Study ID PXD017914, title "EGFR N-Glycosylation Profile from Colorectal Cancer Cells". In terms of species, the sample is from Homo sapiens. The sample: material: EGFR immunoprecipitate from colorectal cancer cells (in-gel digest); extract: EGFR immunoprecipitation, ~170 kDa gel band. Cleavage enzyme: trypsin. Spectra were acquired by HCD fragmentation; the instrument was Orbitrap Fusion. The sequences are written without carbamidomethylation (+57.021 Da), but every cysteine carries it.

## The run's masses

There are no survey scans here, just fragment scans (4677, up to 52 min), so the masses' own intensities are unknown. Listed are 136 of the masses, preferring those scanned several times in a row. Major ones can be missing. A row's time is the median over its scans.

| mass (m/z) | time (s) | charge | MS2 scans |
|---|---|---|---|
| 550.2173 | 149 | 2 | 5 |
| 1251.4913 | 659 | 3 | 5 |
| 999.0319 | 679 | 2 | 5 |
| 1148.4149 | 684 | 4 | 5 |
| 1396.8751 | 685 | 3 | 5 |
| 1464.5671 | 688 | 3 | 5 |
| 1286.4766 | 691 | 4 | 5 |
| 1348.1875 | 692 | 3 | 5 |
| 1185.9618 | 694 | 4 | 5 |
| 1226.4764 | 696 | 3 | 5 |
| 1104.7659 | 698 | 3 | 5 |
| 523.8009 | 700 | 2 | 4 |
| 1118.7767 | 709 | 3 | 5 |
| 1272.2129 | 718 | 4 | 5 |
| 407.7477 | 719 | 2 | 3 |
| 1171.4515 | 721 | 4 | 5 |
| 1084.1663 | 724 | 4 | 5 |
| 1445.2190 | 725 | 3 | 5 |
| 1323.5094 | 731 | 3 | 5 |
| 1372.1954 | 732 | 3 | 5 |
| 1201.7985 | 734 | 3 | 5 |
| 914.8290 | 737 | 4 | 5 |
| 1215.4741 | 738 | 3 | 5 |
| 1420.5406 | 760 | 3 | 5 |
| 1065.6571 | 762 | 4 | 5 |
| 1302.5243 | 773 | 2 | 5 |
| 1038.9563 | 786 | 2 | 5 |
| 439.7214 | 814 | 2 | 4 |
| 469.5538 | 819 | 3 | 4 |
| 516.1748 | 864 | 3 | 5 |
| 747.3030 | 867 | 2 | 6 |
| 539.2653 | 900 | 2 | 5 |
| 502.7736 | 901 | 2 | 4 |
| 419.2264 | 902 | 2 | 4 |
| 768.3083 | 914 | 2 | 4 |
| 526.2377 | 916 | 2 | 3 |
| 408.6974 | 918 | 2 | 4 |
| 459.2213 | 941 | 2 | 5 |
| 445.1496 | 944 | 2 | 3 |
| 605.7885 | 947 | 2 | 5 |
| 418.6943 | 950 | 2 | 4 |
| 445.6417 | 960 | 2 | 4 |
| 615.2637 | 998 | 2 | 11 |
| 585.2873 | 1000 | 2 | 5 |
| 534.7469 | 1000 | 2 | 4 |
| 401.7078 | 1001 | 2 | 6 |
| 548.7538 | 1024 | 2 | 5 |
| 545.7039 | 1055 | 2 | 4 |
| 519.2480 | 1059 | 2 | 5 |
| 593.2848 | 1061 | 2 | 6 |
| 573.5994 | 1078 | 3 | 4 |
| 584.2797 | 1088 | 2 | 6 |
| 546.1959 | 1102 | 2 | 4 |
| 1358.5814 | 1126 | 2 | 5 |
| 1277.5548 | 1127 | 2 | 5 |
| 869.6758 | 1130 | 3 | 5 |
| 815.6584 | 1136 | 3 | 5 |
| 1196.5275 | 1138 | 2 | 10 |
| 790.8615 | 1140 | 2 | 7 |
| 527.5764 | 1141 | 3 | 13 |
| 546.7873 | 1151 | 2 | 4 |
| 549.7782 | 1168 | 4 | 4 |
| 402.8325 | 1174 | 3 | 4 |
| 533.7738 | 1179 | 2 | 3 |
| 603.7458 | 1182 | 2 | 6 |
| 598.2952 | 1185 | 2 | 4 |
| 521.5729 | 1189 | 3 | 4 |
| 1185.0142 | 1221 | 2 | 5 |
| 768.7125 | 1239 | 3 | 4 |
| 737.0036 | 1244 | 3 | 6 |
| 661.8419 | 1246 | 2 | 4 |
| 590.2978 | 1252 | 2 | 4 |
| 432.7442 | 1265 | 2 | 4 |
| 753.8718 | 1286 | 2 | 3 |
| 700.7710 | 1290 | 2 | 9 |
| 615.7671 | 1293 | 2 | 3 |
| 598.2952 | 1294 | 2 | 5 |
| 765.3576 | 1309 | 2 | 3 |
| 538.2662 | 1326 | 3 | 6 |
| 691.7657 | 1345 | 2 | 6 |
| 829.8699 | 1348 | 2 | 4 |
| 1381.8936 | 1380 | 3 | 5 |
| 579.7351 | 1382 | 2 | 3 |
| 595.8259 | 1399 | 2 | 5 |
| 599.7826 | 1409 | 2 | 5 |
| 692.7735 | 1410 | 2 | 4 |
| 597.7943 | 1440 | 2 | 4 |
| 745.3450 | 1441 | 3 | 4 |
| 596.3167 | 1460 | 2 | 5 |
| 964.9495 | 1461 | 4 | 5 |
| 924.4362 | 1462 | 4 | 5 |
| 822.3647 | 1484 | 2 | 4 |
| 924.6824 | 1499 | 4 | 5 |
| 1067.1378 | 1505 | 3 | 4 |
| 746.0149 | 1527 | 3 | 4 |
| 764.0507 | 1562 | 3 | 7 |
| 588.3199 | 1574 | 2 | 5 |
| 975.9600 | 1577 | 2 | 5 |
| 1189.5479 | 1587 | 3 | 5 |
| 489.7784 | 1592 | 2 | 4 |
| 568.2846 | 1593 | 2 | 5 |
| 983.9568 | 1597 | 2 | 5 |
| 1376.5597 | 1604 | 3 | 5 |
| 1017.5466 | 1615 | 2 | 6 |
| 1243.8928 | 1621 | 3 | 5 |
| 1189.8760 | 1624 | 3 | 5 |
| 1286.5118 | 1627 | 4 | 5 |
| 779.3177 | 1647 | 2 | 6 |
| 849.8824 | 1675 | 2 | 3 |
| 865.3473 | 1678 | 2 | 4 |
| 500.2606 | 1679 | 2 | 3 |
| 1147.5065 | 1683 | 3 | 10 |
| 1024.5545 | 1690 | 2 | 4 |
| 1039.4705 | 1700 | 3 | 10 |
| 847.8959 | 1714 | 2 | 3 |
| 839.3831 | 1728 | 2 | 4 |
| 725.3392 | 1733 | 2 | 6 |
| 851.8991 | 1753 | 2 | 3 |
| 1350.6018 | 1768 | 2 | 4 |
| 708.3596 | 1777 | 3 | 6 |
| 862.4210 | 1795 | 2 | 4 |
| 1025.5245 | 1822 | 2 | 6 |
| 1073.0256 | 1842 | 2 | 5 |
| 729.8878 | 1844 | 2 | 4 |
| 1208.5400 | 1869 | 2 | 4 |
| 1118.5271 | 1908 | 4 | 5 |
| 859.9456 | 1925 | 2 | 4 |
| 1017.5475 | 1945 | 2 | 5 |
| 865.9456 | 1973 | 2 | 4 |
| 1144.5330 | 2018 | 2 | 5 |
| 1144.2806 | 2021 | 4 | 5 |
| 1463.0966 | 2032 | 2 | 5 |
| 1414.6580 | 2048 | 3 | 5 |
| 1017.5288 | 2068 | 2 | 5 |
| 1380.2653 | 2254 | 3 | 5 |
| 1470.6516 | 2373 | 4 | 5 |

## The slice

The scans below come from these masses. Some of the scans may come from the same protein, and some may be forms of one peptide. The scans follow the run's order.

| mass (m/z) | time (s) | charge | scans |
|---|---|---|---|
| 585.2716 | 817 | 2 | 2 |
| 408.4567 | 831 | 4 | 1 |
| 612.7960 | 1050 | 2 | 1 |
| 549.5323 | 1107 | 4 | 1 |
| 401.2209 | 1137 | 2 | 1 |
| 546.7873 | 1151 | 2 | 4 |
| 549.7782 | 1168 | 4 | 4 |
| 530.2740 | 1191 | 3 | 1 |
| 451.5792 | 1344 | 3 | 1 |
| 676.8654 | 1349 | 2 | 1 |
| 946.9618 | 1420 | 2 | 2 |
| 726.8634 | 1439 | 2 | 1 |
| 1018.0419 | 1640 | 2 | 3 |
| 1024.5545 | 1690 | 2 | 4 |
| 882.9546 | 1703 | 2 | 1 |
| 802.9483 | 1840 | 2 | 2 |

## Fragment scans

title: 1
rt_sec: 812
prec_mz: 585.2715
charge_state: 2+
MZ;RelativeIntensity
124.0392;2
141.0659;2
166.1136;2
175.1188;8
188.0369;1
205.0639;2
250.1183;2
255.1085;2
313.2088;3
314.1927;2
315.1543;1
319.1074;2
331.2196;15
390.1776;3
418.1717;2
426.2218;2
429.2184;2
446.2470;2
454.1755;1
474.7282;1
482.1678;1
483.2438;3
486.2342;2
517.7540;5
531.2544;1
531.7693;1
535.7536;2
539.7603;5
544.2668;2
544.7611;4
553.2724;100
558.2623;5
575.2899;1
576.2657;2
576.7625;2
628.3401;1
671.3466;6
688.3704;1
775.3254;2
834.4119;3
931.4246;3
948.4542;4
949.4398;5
Fragment matches:
  175.1188 y1
  331.2196 y2
  446.2470 y3
  575.2899 y4
  688.3704 y5
  426.2218 y6^2
  483.2438 y7^2
  205.0639 b2
  319.1074 b3
  482.1678 b4
  313.2088 y2-H2O
  314.1927 y2-NH3
  429.2184 y3-NH3
  558.2623 y4-NH3
  671.3466 y5-NH3
  834.4119 y6-NH3
  948.4542 y7-NH3
  474.7282 y7-NH3^2
  141.0659 b2-CH4SO
  255.1085 b3-CH4SO
  418.1717 b4-CH4SO
  531.2544 b5-CH4SO
  775.3254 b7-CH4SO
  931.4246 b8-CH4SO
  454.1755 a4
  553.2724 p-CH4SO^2
  576.2657 p-H2O^2
  576.7625 p-NH3^2
Best hit: GM[+15.9949]NYLEDRR
ID confidence: 0.99

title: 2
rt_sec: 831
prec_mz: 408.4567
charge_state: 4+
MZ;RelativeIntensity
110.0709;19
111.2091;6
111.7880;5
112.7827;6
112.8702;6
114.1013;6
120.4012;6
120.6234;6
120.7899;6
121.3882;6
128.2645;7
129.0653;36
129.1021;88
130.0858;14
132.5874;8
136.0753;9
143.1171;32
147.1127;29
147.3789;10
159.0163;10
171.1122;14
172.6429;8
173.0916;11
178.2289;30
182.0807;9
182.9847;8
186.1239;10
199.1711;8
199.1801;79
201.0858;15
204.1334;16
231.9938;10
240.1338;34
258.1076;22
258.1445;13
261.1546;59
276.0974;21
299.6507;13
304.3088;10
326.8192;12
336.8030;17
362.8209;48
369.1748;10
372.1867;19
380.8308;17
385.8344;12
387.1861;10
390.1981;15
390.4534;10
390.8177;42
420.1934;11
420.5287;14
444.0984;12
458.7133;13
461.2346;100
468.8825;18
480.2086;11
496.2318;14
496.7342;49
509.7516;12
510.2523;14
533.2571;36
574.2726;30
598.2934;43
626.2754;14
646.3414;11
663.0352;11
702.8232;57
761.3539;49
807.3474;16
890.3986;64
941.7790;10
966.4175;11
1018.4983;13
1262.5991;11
Fragment matches:
  147.1127 y1
  204.1334 y2
  261.1546 y3
  390.1981 y4
  461.2346 y5
  598.2934 y6
  299.6507 y6^2
  761.3539 y7
  890.3986 y8
  1018.4983 y9
  509.7516 y9^2
  574.2726 y10^2
  702.8232 y13^2
  468.8825 y13^3
  129.1021 y1-H2O
  130.0858 y1-NH3
  186.1239 y2-H2O
  372.1867 y4-H2O
  199.1801 a2
  129.0653 internal GA
  143.1171 internal LG-CO
  171.1122 internal LG
  173.0916 internal AE-CO
  201.0858 internal AE
  240.1338 internal EK-H2O
  258.1076 internal GAE
  258.1445 internal EK
  369.1748 internal EEK-H2O
  387.1861 internal EEK
  110.0709 immonium H
  136.0753 immonium Y
  510.2523 y9^2+i
Best hit: LLGAEEKEYHAEGGK
ID confidence: 0.99

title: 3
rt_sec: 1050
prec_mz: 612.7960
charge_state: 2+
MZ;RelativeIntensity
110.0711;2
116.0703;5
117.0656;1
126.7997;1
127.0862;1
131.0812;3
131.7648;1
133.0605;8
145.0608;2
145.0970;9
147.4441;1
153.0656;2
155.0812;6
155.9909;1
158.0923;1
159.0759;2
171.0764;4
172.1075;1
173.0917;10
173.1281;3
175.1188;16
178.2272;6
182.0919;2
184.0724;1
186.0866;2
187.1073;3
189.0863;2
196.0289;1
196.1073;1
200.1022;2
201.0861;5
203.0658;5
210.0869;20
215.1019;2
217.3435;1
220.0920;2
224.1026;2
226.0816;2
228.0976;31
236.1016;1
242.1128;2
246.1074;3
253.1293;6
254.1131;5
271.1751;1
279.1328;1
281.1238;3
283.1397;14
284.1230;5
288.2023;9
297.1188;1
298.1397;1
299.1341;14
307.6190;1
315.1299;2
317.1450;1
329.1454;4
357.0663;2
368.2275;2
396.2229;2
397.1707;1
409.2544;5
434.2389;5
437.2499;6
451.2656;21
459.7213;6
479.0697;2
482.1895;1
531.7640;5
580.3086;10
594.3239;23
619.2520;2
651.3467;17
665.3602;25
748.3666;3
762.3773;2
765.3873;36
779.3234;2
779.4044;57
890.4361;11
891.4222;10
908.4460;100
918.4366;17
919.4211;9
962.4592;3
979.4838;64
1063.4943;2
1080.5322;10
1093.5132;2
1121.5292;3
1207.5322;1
Fragment matches:
  175.1188 y1
  288.2023 y2
  451.2656 y3
  594.3239 y4
  665.3602 y5
  779.4044 y6
  908.4460 y7
  979.4838 y8
  1080.5322 y9
  145.0608 b2
  246.1074 b3
  317.1450 b4
  158.0923 y1-NH3
  271.1751 y2-NH3
  434.2389 y3-NH3
  762.3773 y6-NH3
  890.4361 y7-H2O
  891.4222 y7-NH3
  962.4592 y8-NH3
  1063.4943 y9-NH3
  531.7640 y9-H2O^2
  228.0976 b3-H2O
  299.1341 b4-H2O
  117.0656 a2
  145.0970 internal TA-CO
  155.0812 internal TA-H2O
  171.0764 internal ST-H2O
  173.0917 internal TA
  186.0866 internal NA
  187.1073 internal AE[+14.0157]-CO
  189.0863 internal ST
  201.0861 internal AE
  215.1019 internal AE[+14.0157]
  297.1188 internal AEN-H2O
  315.1299 internal AEN
  329.1454 internal NAE[+14.0157]
Best hit: GSTAENAE[+14.0157]YLR
ID confidence: 0.70
Not ruled out: GSTAE[+14.0157]NAEYLR (0.20)
Too few site-determining ions to place the modification firmly.

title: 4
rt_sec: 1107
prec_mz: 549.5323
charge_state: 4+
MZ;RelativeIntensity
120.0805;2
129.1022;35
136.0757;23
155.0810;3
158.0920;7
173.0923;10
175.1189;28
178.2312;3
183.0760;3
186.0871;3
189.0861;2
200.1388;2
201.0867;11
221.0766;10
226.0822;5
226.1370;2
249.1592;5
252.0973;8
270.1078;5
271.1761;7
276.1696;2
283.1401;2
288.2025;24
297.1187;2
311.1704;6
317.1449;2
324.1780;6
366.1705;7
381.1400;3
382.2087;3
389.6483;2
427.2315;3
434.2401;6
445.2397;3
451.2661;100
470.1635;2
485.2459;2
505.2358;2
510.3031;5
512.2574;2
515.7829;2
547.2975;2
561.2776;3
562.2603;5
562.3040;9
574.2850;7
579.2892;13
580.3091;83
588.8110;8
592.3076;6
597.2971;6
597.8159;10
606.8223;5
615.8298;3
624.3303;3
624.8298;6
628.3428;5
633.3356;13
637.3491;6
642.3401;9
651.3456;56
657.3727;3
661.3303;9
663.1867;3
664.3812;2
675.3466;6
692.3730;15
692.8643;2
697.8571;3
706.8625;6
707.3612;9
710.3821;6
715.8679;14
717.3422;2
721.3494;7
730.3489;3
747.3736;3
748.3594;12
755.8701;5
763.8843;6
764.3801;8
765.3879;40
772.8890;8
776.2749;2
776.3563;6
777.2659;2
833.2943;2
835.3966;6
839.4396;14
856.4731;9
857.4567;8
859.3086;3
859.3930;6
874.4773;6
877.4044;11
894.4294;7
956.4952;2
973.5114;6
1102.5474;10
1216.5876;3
Fragment matches:
  175.1189 y1
  288.2025 y2
  451.2661 y3
  226.1370 y3^2
  580.3091 y4
  651.3456 y5
  765.3879 y6
  894.4294 y7
  201.0867 b2
  597.2971 b6
  710.3821 b7
  857.4567 b8
  615.8298 b12^2
  715.8679 b14^2
  772.8890 b15^2
  158.0920 y1-NH3
  271.1761 y2-NH3
  434.2401 y3-NH3
  562.3040 y4-H2O
  633.3356 y5-H2O
  747.3736 y6-H2O
  748.3594 y6-NH3
  877.4044 y7-NH3
  183.0760 b2-H2O
  311.1704 b3-H2O
  579.2892 b6-H2O
  692.3730 b7-H2O
  839.4396 b8-H2O
  606.8223 b12-H2O^2
  642.3401 b13-H2O^2
  706.8625 b14-H2O^2
  763.8843 b15-H2O^2
  764.3801 b15-NH3^2
  173.0923 a2
  186.0871 internal NA
  189.0861 internal ST
  200.1388 internal AK
  276.1696 internal FK
  317.1449 internal GSTA
  382.2087 internal PNGI
  657.3727 internal PNGIFK
  120.0805 immonium F
  136.0757 immonium Y
  707.3612 b14-H2O^2+i
Best hit: EAKPNGIFKGSTAENAEYLR
ID confidence: 0.99

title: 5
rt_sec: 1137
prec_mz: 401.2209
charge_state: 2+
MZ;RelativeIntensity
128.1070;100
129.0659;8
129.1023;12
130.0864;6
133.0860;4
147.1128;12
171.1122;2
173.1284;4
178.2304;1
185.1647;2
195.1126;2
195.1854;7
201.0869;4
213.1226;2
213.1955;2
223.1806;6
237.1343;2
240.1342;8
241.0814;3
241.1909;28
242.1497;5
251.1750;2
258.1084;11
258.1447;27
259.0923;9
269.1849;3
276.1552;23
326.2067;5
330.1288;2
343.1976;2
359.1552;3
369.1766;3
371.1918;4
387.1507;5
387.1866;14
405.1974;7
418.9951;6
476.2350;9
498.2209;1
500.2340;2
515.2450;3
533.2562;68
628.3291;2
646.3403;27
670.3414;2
Fragment matches:
  147.1128 y1
  276.1552 y2
  405.1974 y3
  476.2350 y4
  533.2562 y5
  646.3403 y6
  269.1849 b2
  326.2067 b3
  129.1023 y1-H2O
  130.0864 y1-NH3
  258.1447 y2-H2O
  387.1866 y3-H2O
  515.2450 y5-H2O
  628.3291 y6-H2O
  251.1750 b2-H2O
  128.1070 a1
  241.1909 a2
  129.0659 internal GA
  171.1122 internal LG
  201.0869 internal AE
  241.0814 internal EE-H2O
  242.1497 internal LGA
  258.1084 internal GAE
  259.0923 internal EE
  330.1288 internal AEE
  371.1918 internal LGAE
  387.1507 internal GAEE
Best hit: [+42.0106]-LLGAEEK
ID confidence: 0.85
Not ruled out: none of these (0.15)

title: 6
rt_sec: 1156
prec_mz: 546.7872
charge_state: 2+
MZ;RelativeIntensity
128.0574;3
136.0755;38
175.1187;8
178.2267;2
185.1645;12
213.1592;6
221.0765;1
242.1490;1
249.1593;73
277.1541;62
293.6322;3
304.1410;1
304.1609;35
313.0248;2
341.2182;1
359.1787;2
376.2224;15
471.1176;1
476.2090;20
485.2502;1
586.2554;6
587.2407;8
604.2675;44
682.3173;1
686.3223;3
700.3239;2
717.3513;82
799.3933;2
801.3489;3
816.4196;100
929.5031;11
Fragment matches:
  175.1187 y1
  304.1609 y2
  476.2090 y4
  604.2675 y5
  717.3513 y6
  359.1787 y6^2
  816.4196 y7
  929.5031 y8
  277.1541 b2
  376.2224 b3
  586.2554 y5-H2O
  587.2407 y5-NH3
  293.6322 y5-H2O^2
  700.3239 y6-NH3
  799.3933 y7-NH3
  249.1593 a2
  185.1645 internal LV-CO
  213.1592 internal LV
  242.1490 internal IQ
  341.2182 internal VIQ
  136.0755 immonium Y
Best hit: YLVIQGDER
ID confidence: 0.99

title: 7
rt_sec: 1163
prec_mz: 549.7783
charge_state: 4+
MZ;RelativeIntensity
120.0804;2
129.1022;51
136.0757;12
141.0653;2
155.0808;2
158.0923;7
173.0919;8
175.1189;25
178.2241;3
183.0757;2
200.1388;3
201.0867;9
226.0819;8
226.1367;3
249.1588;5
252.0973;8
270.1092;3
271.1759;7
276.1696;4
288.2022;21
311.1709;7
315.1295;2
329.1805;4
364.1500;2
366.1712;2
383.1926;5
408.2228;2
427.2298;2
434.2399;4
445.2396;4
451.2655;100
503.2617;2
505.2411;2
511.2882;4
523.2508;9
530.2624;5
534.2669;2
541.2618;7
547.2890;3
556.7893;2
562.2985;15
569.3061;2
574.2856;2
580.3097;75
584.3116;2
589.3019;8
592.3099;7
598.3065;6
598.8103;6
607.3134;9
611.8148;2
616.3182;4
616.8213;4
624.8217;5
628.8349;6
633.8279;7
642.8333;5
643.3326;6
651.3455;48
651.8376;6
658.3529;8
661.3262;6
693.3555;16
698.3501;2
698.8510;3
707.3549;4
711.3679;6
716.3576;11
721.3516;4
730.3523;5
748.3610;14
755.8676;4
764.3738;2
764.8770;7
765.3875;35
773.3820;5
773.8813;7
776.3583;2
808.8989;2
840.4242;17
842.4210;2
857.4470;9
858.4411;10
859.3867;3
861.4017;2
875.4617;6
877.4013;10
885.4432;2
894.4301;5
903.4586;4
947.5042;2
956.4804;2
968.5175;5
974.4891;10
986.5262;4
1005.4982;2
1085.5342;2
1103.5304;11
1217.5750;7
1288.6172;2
Relative to scan 4, the neutral mass is about 0.98 Da heavier. Recurring here: scan 4's y1, y2, y3, y3^2, y4, y5, y6 and y7. Shifted by that mass, divided by the ion's charge: scan 4's b7 to 711.3679, b8 to 858.4411, b12^2 to 616.3182, b14^2 to 716.3576, b15^2 to 773.3820.
Fragment matches:
  175.1189 y1
  288.2022 y2
  451.2655 y3
  226.1367 y3^2
  580.3097 y4
  651.3455 y5
  765.3875 y6
  894.4301 y7
  201.0867 b2
  329.1805 b3
  541.2618 b5
  711.3679 b7
  858.4411 b8
  986.5262 b9
  616.3182 b12^2
  651.8376 b13^2
  716.3576 b14^2
  773.3820 b15^2
  808.8989 b16^2
  158.0923 y1-NH3
  271.1759 y2-NH3
  434.2399 y3-NH3
  562.2985 y4-H2O
  748.3610 y6-NH3
  877.4013 y7-NH3
  661.3262 y12-NH3^2
  183.0757 b2-H2O
  311.1709 b3-H2O
  408.2228 b4-H2O
  523.2508 b5-H2O
  693.3555 b7-H2O
  840.4242 b8-H2O
  968.5175 b9-H2O
  556.7893 b11-H2O^2
  607.3134 b12-H2O^2
  642.8333 b13-H2O^2
  707.3549 b14-H2O^2
  764.3738 b15-H2O^2
  173.0919 a2
  200.1388 internal AK
  270.1092 internal PN[+0.9840]G
  276.1696 internal FK
  315.1295 internal AEN
  364.1500 internal AEY
  383.1926 internal PN[+0.9840]GI
  530.2624 internal PN[+0.9840]GIF
  658.3529 internal PN[+0.9840]GIFK
  120.0804 immonium F
  136.0757 immonium Y
  616.8213 b12^2+i
  643.3326 b13-H2O^2+i
  773.8813 b15^2+i
Best hit: EAKPN[+0.9840]GIFKGSTAENAEYLR
ID confidence: 0.95

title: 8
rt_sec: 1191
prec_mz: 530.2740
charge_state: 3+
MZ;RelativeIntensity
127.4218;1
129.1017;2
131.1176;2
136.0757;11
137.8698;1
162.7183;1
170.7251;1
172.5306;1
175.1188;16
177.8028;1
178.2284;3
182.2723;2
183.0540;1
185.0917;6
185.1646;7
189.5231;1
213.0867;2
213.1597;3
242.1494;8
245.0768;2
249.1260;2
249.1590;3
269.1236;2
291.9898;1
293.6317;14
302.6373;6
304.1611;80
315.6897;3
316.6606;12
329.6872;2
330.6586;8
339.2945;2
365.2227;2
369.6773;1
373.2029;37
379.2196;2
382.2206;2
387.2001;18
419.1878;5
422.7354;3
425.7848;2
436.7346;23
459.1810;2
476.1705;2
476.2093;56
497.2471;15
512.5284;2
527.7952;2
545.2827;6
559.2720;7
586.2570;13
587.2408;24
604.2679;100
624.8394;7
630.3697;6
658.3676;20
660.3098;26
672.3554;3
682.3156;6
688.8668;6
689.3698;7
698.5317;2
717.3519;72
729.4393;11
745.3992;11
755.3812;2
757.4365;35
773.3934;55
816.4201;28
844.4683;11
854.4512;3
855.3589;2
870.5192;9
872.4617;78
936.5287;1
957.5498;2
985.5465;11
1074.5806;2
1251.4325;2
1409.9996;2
Against scan 6, the neutral mass is about 496.24 Da heavier. Shared peaks include that scan's y1, y2, y4, y5, y6 and y7. Shifted by that mass: scan 6's b2 to 773.3934 (b6 here), b3 to 872.4617 (b7 here).
Fragment matches:
  175.1188 y1
  304.1611 y2
  419.1878 y3
  476.2093 y4
  604.2679 y5
  302.6373 y5^2
  717.3519 y6
  816.4201 y7
  624.8394 y10^2
  688.8668 y11^2
  213.0867 b2
  497.2471 b4
  249.1260 b4^2
  660.3098 b5
  330.6586 b5^2
  773.3934 b6
  387.2001 b6^2
  872.4617 b7
  436.7346 b7^2
  985.5465 b8
  459.1810 y4-NH3
  586.2570 y5-H2O
  587.2408 y5-NH3
  293.6317 y5-H2O^2
  755.3812 b6-H2O
  854.4512 b7-H2O
  185.0917 a2
  745.3992 a6
  844.4683 a7
  957.5498 a8
  185.1646 internal LV-CO
  213.1597 internal LV
  242.1494 internal IQ
  245.0768 internal DE
  382.2206 internal PQR
  545.2827 internal PQRY
  658.3676 internal PQRYL
  757.4365 internal PQRYLV
  136.0757 immonium Y
  689.3698 y11^2+i
Best hit: DPQRYLVIQGDER
ID confidence: 0.99

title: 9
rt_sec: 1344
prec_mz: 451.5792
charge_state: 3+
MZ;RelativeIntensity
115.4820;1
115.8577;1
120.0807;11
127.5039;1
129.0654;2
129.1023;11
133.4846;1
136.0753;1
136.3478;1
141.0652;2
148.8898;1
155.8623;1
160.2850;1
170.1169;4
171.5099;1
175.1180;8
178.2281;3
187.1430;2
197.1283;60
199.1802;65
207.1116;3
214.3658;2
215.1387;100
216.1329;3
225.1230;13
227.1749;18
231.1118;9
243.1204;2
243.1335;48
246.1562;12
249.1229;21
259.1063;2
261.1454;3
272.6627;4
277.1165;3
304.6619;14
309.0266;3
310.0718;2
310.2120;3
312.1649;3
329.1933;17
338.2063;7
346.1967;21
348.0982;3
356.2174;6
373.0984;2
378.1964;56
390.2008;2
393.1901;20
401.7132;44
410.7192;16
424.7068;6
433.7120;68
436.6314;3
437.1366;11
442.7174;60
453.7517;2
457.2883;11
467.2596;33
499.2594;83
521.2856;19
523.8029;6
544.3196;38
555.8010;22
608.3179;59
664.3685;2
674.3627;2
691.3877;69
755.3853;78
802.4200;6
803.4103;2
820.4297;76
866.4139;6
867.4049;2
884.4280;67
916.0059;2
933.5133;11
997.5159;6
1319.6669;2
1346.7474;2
Fragment matches:
  175.1180 y1
  246.1562 y2
  393.1901 y3
  521.2856 y4
  261.1454 y4^2
  608.3179 y5
  304.6619 y5^2
  755.3853 y6
  378.1964 y6^2
  884.4280 y7
  442.7174 y7^2
  997.5159 y8
  499.2594 y8^2
  555.8010 y9^2
  243.1335 b2
  356.2174 b3
  329.1933 y3-CH4SO
  457.2883 y4-CH4SO
  544.3196 y5-CH4SO
  272.6627 y5-CH4SO^2
  691.3877 y6-CH4SO
  346.1967 y6-CH4SO^2
  820.4297 y7-CH4SO
  866.4139 y7-H2O
  867.4049 y7-NH3
  410.7192 y7-CH4SO^2
  433.7120 y7-H2O^2
  933.5133 y8-CH4SO
  467.2596 y8-CH4SO^2
  523.8029 y9-CH4SO^2
  225.1230 b2-H2O
  338.2063 b3-H2O
  215.1387 a2
  199.1802 internal LI-CO
  216.1329 internal SK
  227.1749 internal LI
  249.1229 internal EF-CO
  259.1063 internal EF-H2O
  277.1165 internal EF
  390.2008 internal IEF
  120.0807 immonium F
Best hit: ELIIEFSKM[+15.9949]AR
ID confidence: 0.99

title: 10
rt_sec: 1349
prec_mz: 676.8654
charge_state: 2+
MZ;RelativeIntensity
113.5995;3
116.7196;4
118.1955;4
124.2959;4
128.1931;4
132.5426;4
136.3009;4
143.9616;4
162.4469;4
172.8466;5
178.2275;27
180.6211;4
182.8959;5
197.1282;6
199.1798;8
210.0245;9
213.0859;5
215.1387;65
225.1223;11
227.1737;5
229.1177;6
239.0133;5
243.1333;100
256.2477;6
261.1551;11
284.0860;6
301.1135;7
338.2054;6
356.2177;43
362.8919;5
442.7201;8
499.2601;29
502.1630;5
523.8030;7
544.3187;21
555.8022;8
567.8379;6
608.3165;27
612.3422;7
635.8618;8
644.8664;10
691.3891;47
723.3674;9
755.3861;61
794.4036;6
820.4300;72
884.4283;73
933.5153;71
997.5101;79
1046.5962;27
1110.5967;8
Same neutral mass as scan 9, in a different charge state and at about the same time. Recurring here: scan 9's b3, y5, y6, y7, y7^2, y8, y8^2 and y9^2.
Fragment matches:
  608.3165 y5
  755.3861 y6
  884.4283 y7
  442.7201 y7^2
  997.5101 y8
  499.2601 y8^2
  1110.5967 y9
  555.8022 y9^2
  612.3422 y10^2
  243.1333 b2
  356.2177 b3
  544.3187 y5-CH4SO
  691.3891 y6-CH4SO
  820.4300 y7-CH4SO
  933.5153 y8-CH4SO
  1046.5962 y9-CH4SO
  523.8030 y9-CH4SO^2
  225.1223 b2-H2O
  338.2054 b3-H2O
  215.1387 a2
  644.8664 p-CH4SO^2
  199.1798 internal LI-CO
  227.1737 internal LI
Best hit: ELIIEFSKM[+15.9949]AR
ID confidence: 0.99

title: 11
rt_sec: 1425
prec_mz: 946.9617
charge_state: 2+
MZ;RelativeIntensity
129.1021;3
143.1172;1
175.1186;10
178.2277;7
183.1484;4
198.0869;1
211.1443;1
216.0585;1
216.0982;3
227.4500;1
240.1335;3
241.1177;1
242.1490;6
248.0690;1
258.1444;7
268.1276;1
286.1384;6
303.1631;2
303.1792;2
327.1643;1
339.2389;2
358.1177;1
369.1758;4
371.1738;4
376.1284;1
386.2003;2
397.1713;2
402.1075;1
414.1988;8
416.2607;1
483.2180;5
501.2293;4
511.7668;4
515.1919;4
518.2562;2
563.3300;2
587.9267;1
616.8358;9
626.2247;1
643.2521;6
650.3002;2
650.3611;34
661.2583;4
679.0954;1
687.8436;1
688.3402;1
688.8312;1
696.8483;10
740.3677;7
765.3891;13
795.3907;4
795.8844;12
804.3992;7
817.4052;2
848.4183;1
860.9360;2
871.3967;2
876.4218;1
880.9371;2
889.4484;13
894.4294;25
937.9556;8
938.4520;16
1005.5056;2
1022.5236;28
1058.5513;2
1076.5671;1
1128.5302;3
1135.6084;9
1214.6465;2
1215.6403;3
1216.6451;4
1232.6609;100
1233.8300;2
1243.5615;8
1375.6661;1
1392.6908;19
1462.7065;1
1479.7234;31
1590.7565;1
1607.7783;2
Fragment matches:
  175.1186 y1
  303.1792 y2
  416.2607 y3
  563.3300 y4
  650.3611 y5
  765.3891 y6
  894.4294 y7
  1022.5236 y8
  511.7668 y8^2
  1135.6084 y9
  1232.6609 y10
  616.8358 y10^2
  1392.6908 y11
  696.8483 y11^2
  1479.7234 y12
  740.3677 y12^2
  1607.7783 y13
  804.3992 y13^2
  860.9360 y14^2
  889.4484 y15^2
  286.1384 b3
  414.1988 b4
  501.2293 b5
  661.2583 b6
  871.3967 b8
  1128.5302 b10
  1243.5615 b11
  1590.7565 b14
  876.4218 y7-H2O
  1005.5056 y8-NH3
  1214.6465 y10-H2O
  1215.6403 y10-NH3
  1375.6661 y11-NH3
  687.8436 y11-H2O^2
  688.3402 y11-NH3^2
  1462.7065 y12-NH3
  795.3907 y13-H2O^2
  880.9371 y15-NH3^2
  268.1276 b3-H2O
  397.1713 b4-NH3
  483.2180 b5-H2O
  643.2521 b6-H2O
  258.1444 a3
  386.2003 a4
  937.9556 p-H2O^2
  938.4520 p-NH3^2
  183.1484 internal PI-CO
  198.0869 internal QS-H2O
  211.1443 internal PI
  216.0982 internal QS
  242.1490 internal LQ
  248.0690 internal SC
  339.2389 internal PIK
  358.1177 internal QSC-H2O
  371.1738 internal CPI
  376.1284 internal QSC
  1216.6451 y10-NH3+i
Best hit: N[+0.9840]GLQSCPIKEDSFLQR
ID confidence: 0.99

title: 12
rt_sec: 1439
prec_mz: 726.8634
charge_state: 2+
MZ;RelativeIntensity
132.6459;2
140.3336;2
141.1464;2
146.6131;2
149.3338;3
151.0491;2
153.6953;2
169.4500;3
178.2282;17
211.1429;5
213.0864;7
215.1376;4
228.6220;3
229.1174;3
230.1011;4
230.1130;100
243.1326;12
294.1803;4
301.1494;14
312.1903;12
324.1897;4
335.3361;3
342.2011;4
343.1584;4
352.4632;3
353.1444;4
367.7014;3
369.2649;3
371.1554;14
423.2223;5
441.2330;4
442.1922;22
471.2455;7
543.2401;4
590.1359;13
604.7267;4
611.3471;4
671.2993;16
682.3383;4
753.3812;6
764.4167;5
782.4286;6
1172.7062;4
Fragment matches:
  230.1130 y2
  301.1494 y3
  671.2993 y7
  243.1326 b2
  342.2011 b3
  471.2455 b4
  782.4286 b7
  213.0864 y2-NH3
  324.1897 b3-H2O
  764.4167 b7-H2O
  215.1376 a2
  211.1429 internal PL
  229.1174 internal VE
  294.1803 internal PLT-H2O
  312.1903 internal PLT
  343.1584 internal TPSG
  371.1554 internal PSGE
  441.2330 internal EPLT
  442.1922 internal PSGEA
Best hit: ELVEPLTPSGEAPN
ID confidence: 0.90

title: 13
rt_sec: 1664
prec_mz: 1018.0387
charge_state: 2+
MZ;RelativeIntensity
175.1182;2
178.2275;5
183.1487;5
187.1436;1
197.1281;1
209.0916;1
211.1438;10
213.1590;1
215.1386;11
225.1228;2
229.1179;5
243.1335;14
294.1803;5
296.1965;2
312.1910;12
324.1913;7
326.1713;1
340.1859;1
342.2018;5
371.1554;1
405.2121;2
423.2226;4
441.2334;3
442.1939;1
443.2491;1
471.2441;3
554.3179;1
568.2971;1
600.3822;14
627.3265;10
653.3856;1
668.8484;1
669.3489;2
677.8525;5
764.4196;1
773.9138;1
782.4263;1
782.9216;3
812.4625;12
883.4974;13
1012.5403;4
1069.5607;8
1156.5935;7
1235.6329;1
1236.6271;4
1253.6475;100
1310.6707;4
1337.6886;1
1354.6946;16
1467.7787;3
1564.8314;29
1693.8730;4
Against scan 12, the neutral mass is about 582.35 Da heavier. Recurring here: that scan's b2, b3, b4 and b7. Shifted by that mass: that scan's y2 to 812.4625 (y7 here), y3 to 883.4974 (y8 here), y7 to 1253.6475 (y12 here).
Fragment matches:
  175.1182 y1
  600.3822 y5
  812.4625 y7
  883.4974 y8
  1012.5403 y9
  1069.5607 y10
  1156.5935 y11
  1253.6475 y12
  627.3265 y12^2
  1354.6946 y13
  677.8525 y13^2
  1467.7787 y14
  1564.8314 y15
  782.9216 y15^2
  1693.8730 y16
  243.1335 b2
  342.2018 b3
  471.2441 b4
  568.2971 b5
  782.4263 b7
  1235.6329 y12-H2O
  1236.6271 y12-NH3
  668.8484 y13-H2O^2
  773.9138 y15-H2O^2
  225.1228 b2-H2O
  324.1913 b3-H2O
  764.4196 b7-H2O
  215.1386 a2
  443.2491 a4
  183.1487 internal PL-CO
  211.1438 internal PL
  213.1590 internal LV
  229.1179 internal VE
  294.1803 internal PLT-H2O
  312.1910 internal PLT
  326.1713 internal VEP
  340.1859 internal EPL
  371.1554 internal PSGE
  441.2334 internal EPLT
  442.1939 internal PSGEA
Best hit: ELVEPLTPSGEAPN[+0.9840]QALLR
ID confidence: 0.95

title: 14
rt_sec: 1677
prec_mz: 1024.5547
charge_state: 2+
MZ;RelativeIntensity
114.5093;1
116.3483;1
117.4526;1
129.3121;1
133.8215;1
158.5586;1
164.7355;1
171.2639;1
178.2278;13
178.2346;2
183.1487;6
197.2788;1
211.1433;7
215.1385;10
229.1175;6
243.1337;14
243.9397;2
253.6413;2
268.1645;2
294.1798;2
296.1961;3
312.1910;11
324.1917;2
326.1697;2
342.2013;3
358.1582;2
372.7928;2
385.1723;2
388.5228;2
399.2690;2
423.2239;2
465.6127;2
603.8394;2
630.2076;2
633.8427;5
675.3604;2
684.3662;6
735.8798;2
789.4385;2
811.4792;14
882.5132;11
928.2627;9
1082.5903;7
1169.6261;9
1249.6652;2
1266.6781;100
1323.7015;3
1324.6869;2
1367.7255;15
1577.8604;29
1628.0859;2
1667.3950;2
Against scan 13, this peptide measures about 13.03 Da heavier. Recurring here: scan 13's b2 and b3. Shifted by that mass, divided by the ion's charge: that scan's y10 to 1082.5903, y11 to 1169.6261, y12 to 1266.6781, y12^2 to 633.8427, y13 to 1367.7255.
Fragment matches:
  811.4792 y7
  882.5132 y8
  1082.5903 y10
  1169.6261 y11
  1266.6781 y12
  633.8427 y12^2
  1367.7255 y13
  684.3662 y13^2
  1577.8604 y15
  789.4385 y15^2
  243.1337 b2
  342.2013 b3
  675.3604 y13-H2O^2
  324.1917 b3-H2O
  215.1385 a2
  183.1487 internal PL-CO
  211.1433 internal PL
  229.1175 internal VE
  294.1798 internal PLT-H2O
  312.1910 internal PLT
  326.1697 internal VEP
  385.1723 internal PSGE[+14.0157]
Best hit: ELVEPLTPSGE[+14.0157]APNQALLR
ID confidence: 0.90

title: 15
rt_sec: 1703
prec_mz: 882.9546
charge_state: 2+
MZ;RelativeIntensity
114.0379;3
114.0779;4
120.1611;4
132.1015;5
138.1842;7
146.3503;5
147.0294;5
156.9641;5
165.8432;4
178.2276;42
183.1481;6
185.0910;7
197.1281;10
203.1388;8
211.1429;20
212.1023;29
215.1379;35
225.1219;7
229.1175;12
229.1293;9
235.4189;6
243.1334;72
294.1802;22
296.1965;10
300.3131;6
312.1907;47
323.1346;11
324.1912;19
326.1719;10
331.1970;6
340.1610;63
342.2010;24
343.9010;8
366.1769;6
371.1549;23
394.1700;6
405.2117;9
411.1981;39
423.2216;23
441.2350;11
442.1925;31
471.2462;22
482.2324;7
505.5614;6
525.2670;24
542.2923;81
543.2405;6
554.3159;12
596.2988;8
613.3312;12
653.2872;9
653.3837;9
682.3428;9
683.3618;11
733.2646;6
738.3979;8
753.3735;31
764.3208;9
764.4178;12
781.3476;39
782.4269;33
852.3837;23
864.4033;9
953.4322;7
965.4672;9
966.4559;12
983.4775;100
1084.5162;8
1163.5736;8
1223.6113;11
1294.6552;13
Against scan 12, the neutral mass is about 312.18 Da heavier. The peaks in common include that scan's b2, b3, b4 and b7. Shifted by that mass: scan 12's y2 to 542.2923 (y5 here), y3 to 613.3312 (y6 here), y7 to 983.4775 (y10 here).
Fragment matches:
  132.1015 y1
  203.1388 y2
  331.1970 y3
  542.2923 y5
  613.3312 y6
  983.4775 y10
  1084.5162 y11
  1294.6552 y13
  243.1334 b2
  342.2010 b3
  471.2462 b4
  782.4269 b7
  1223.6113 b12
  525.2670 y5-NH3
  596.2988 y6-NH3
  965.4672 y10-H2O
  966.4559 y10-NH3
  225.1219 b2-H2O
  324.1912 b3-H2O
  764.4178 b7-H2O
  215.1379 a2
  183.1481 internal PL-CO
  185.0910 internal PS
  211.1429 internal PL
  212.1023 internal PN
  229.1175 internal VE
  294.1802 internal PLT-H2O
  312.1907 internal PLT
  326.1719 internal VEP
  340.1610 internal PNQ
  371.1549 internal PSGE
  411.1981 internal APNQ
  441.2350 internal EPLT
  442.1925 internal PSGEA
Best hit: ELVEPLTPSGEAPNQAL
ID confidence: 0.99

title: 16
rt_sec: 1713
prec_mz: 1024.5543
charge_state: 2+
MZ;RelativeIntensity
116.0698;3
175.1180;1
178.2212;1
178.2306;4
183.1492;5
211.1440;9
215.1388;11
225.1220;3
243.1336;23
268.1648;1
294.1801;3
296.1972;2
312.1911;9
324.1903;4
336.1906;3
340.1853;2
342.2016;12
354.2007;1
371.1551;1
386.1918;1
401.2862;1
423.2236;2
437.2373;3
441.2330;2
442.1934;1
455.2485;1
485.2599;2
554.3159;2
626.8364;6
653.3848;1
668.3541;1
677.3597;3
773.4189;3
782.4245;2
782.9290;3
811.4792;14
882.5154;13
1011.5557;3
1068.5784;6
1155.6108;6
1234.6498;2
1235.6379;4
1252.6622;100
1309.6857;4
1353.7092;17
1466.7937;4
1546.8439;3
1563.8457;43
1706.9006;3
The same precursor as scan 14. A modification may sit on another residue here, which would move the fragments between the two sites. Shared peaks include that scan's b2, b3, y7 and y8.
Fragment matches:
  175.1180 y1
  401.2862 y3
  811.4792 y7
  882.5154 y8
  1011.5557 y9
  1068.5784 y10
  1155.6108 y11
  1252.6622 y12
  626.8364 y12^2
  1353.7092 y13
  677.3597 y13^2
  1466.7937 y14
  1563.8457 y15
  782.4245 y15^2
  1706.9006 y16
  243.1336 b2
  342.2016 b3
  485.2599 b4
  1234.6498 y12-H2O
  1235.6379 y12-NH3
  668.3541 y13-H2O^2
  773.4189 y15-H2O^2
  225.1220 b2-H2O
  324.1903 b3-H2O
  215.1388 a2
  183.1492 internal PL-CO
  211.1440 internal PL
  294.1801 internal PLT-H2O
  312.1911 internal PLT
  336.1906 internal E[+14.0157]PL-H2O
  340.1853 internal VE[+14.0157]P
  354.2007 internal E[+14.0157]PL
  371.1551 internal PSGE
  442.1934 internal PSGEA
  455.2485 internal E[+14.0157]PLT
  782.9290 y15^2+i
Best hit: ELVE[+14.0157]PLTPSGEAPNQALLR
ID confidence: 0.90

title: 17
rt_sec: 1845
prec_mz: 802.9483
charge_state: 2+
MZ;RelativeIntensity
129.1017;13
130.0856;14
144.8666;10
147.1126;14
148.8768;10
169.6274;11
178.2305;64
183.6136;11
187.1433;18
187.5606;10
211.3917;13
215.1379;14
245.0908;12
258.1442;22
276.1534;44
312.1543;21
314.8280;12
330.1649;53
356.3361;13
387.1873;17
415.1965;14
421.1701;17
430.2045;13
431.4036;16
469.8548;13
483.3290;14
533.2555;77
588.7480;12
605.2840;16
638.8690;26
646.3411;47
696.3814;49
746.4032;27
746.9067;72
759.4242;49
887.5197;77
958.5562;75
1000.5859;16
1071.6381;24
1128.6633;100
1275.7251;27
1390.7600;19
Against scan 5, this peptide measures about 803.45 Da heavier. Recurring here: scan 5's y1, y2, y5 and y6.
Fragment matches:
  147.1126 y1
  276.1534 y2
  533.2555 y5
  646.3411 y6
  759.4242 y7
  887.5197 y8
  958.5562 y9
  1071.6381 y10
  1128.6633 y11
  1275.7251 y12
  1390.7600 y13
  746.4032 y14^2
  215.1379 b2
  330.1649 b3
  129.1017 y1-H2O
  130.0856 y1-NH3
  258.1442 y2-H2O
  387.1873 y3-H2O
  312.1543 b3-H2O
  187.1433 a2
  421.1701 internal TDFG
Best hit: ITDFGLAKLLGAEEK
ID confidence: 0.99

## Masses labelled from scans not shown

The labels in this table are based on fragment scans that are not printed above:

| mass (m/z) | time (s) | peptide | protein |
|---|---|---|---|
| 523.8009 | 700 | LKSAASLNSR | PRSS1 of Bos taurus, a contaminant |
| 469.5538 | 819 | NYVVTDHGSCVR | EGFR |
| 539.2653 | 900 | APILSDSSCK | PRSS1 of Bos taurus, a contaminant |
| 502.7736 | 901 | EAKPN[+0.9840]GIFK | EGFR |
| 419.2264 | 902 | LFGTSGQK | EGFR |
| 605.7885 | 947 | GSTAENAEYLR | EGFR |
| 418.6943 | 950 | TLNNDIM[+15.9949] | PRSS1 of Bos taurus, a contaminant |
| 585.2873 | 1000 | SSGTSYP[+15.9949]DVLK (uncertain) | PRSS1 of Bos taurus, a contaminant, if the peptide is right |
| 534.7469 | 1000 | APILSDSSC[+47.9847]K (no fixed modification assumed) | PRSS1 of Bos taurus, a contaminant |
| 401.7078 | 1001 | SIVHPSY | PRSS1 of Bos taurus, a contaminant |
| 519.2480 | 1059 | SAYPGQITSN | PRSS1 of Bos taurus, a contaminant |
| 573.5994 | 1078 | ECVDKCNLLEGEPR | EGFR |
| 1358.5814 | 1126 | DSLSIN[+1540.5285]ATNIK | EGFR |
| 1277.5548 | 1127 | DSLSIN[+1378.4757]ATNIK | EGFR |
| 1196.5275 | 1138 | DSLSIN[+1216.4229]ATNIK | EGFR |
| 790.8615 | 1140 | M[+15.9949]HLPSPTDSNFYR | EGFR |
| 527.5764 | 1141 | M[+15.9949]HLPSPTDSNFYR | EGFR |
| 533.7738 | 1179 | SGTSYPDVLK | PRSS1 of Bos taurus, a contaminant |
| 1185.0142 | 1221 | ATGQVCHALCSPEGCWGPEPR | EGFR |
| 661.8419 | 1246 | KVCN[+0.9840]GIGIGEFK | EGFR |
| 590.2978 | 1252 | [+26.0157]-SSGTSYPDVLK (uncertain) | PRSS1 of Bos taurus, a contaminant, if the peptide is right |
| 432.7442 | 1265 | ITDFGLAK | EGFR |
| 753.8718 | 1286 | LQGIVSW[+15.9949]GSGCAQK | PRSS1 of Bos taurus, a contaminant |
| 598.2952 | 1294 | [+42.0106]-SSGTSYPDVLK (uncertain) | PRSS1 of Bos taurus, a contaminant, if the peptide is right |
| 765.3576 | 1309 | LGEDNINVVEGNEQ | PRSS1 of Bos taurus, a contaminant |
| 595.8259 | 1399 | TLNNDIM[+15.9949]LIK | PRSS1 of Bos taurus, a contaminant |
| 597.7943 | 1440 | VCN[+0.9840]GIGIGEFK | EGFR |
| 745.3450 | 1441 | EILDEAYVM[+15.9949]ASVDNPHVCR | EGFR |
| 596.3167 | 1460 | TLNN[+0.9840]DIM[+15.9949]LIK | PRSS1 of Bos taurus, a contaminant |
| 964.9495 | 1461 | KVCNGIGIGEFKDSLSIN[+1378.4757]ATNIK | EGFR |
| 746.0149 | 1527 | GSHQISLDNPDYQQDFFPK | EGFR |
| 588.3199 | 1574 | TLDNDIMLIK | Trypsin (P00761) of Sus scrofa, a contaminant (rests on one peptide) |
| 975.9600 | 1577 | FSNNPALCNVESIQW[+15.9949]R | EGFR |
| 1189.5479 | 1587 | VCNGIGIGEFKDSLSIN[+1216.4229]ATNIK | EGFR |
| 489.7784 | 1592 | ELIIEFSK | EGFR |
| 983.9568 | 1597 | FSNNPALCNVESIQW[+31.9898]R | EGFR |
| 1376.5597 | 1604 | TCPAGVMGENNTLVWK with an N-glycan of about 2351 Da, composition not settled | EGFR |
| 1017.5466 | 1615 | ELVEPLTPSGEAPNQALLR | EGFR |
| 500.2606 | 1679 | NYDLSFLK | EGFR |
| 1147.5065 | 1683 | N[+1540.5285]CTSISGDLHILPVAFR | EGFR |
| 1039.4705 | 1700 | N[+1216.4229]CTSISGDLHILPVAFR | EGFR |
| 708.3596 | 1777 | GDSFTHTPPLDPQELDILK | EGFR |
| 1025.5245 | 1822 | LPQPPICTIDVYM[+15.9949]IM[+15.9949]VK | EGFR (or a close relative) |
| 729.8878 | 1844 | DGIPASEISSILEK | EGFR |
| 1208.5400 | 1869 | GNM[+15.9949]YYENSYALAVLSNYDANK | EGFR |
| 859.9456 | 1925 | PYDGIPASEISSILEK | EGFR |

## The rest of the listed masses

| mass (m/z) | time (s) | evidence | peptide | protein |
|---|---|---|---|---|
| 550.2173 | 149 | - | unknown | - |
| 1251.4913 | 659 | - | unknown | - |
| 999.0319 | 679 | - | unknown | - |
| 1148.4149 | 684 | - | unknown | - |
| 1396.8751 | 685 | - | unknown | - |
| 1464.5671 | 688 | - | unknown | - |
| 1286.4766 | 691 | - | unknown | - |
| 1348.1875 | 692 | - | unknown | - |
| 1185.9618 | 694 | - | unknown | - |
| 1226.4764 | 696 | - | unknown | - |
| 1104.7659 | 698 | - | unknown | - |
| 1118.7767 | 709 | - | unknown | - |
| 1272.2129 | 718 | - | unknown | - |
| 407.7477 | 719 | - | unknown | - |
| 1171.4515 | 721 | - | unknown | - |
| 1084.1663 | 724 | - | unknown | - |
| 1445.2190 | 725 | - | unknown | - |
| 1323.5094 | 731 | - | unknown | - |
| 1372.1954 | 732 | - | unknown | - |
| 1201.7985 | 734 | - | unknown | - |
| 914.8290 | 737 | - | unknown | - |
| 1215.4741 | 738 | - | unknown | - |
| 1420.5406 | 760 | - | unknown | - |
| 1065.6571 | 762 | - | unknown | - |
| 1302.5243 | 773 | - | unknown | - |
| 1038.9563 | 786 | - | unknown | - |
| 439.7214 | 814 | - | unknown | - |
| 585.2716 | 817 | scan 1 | GM[+15.9949]NYLEDRR | EGFR |
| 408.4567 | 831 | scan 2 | LLGAEEKEYHAEGGK | EGFR |
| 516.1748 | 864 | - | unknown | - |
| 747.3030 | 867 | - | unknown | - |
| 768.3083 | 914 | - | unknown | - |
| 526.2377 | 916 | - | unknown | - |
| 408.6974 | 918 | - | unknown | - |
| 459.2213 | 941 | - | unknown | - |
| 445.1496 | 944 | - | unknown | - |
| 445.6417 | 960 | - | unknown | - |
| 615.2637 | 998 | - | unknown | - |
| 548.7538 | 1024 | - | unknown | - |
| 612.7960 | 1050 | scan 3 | GSTAENAE[+14.0157]YLR (site uncertain) | EGFR |
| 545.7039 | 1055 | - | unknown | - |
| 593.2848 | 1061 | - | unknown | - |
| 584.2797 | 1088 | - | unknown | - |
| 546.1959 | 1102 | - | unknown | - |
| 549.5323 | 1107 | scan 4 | EAKPNGIFKGSTAENAEYLR | EGFR |
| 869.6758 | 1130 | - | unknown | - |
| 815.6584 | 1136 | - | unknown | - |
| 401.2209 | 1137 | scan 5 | [+42.0106]-LLGAEEK | EGFR (or a close relative) |
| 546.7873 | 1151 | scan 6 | YLVIQGDER | EGFR |
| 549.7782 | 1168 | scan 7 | EAKPN[+0.9840]GIFKGSTAENAEYLR | EGFR |
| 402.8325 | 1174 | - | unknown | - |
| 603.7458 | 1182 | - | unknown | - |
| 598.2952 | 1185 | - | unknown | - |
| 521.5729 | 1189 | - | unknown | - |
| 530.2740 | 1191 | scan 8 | DPQRYLVIQGDER | EGFR |
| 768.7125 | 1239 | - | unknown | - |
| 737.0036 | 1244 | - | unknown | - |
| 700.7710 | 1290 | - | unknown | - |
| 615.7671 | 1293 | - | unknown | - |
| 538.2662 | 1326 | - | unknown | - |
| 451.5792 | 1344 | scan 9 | ELIIEFSKM[+15.9949]AR | EGFR |
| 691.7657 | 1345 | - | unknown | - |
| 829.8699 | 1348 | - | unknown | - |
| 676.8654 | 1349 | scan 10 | ELIIEFSKM[+15.9949]AR | EGFR |
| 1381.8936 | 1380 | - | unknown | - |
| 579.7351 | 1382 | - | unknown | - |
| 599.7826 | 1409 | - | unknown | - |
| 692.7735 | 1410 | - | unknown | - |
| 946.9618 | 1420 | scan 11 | N[+0.9840]GLQSCPIKEDSFLQR | EGFR |
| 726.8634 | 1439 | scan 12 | ELVEPLTPSGEAPN | EGFR |
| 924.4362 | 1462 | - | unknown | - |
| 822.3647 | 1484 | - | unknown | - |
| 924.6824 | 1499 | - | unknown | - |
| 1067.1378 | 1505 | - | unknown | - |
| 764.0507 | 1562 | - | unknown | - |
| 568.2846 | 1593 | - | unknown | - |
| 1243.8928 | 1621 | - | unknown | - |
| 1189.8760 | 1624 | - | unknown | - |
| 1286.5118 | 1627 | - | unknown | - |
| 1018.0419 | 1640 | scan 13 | ELVEPLTPSGEAPN[+0.9840]QALLR | EGFR |
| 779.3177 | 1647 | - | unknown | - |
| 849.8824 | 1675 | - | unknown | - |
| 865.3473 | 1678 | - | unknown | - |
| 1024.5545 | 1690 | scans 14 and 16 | ELVE[+14.0157]PLTPSGEAPNQALLR | EGFR |
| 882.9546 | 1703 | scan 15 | ELVEPLTPSGEAPNQAL | EGFR |
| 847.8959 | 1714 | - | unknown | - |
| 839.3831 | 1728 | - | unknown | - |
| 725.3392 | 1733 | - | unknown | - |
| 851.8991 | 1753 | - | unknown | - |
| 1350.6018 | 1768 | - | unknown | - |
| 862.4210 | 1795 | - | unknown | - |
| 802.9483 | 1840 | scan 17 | ITDFGLAKLLGAEEK | EGFR |
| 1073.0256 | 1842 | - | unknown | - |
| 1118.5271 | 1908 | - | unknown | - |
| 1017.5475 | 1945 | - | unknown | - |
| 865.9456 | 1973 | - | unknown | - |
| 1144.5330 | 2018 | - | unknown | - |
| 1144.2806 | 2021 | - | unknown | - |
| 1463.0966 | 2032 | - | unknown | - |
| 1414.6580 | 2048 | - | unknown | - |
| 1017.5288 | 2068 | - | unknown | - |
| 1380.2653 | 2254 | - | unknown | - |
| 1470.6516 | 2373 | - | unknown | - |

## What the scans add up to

- Scans 1, 2, 3, 4, 5, 6, 7, 8, 9, 10, 11, 12, 13, 14, 15, 16 and 17: 13 peptides of Epidermal growth factor receptor (EGFR, P00533). These scans cover residues 687-705, 824-832, 853-875, 963-986, 1053-1068 and 1180-1199 of its 1210 residues. 1 of the peptides could also come from a close relative.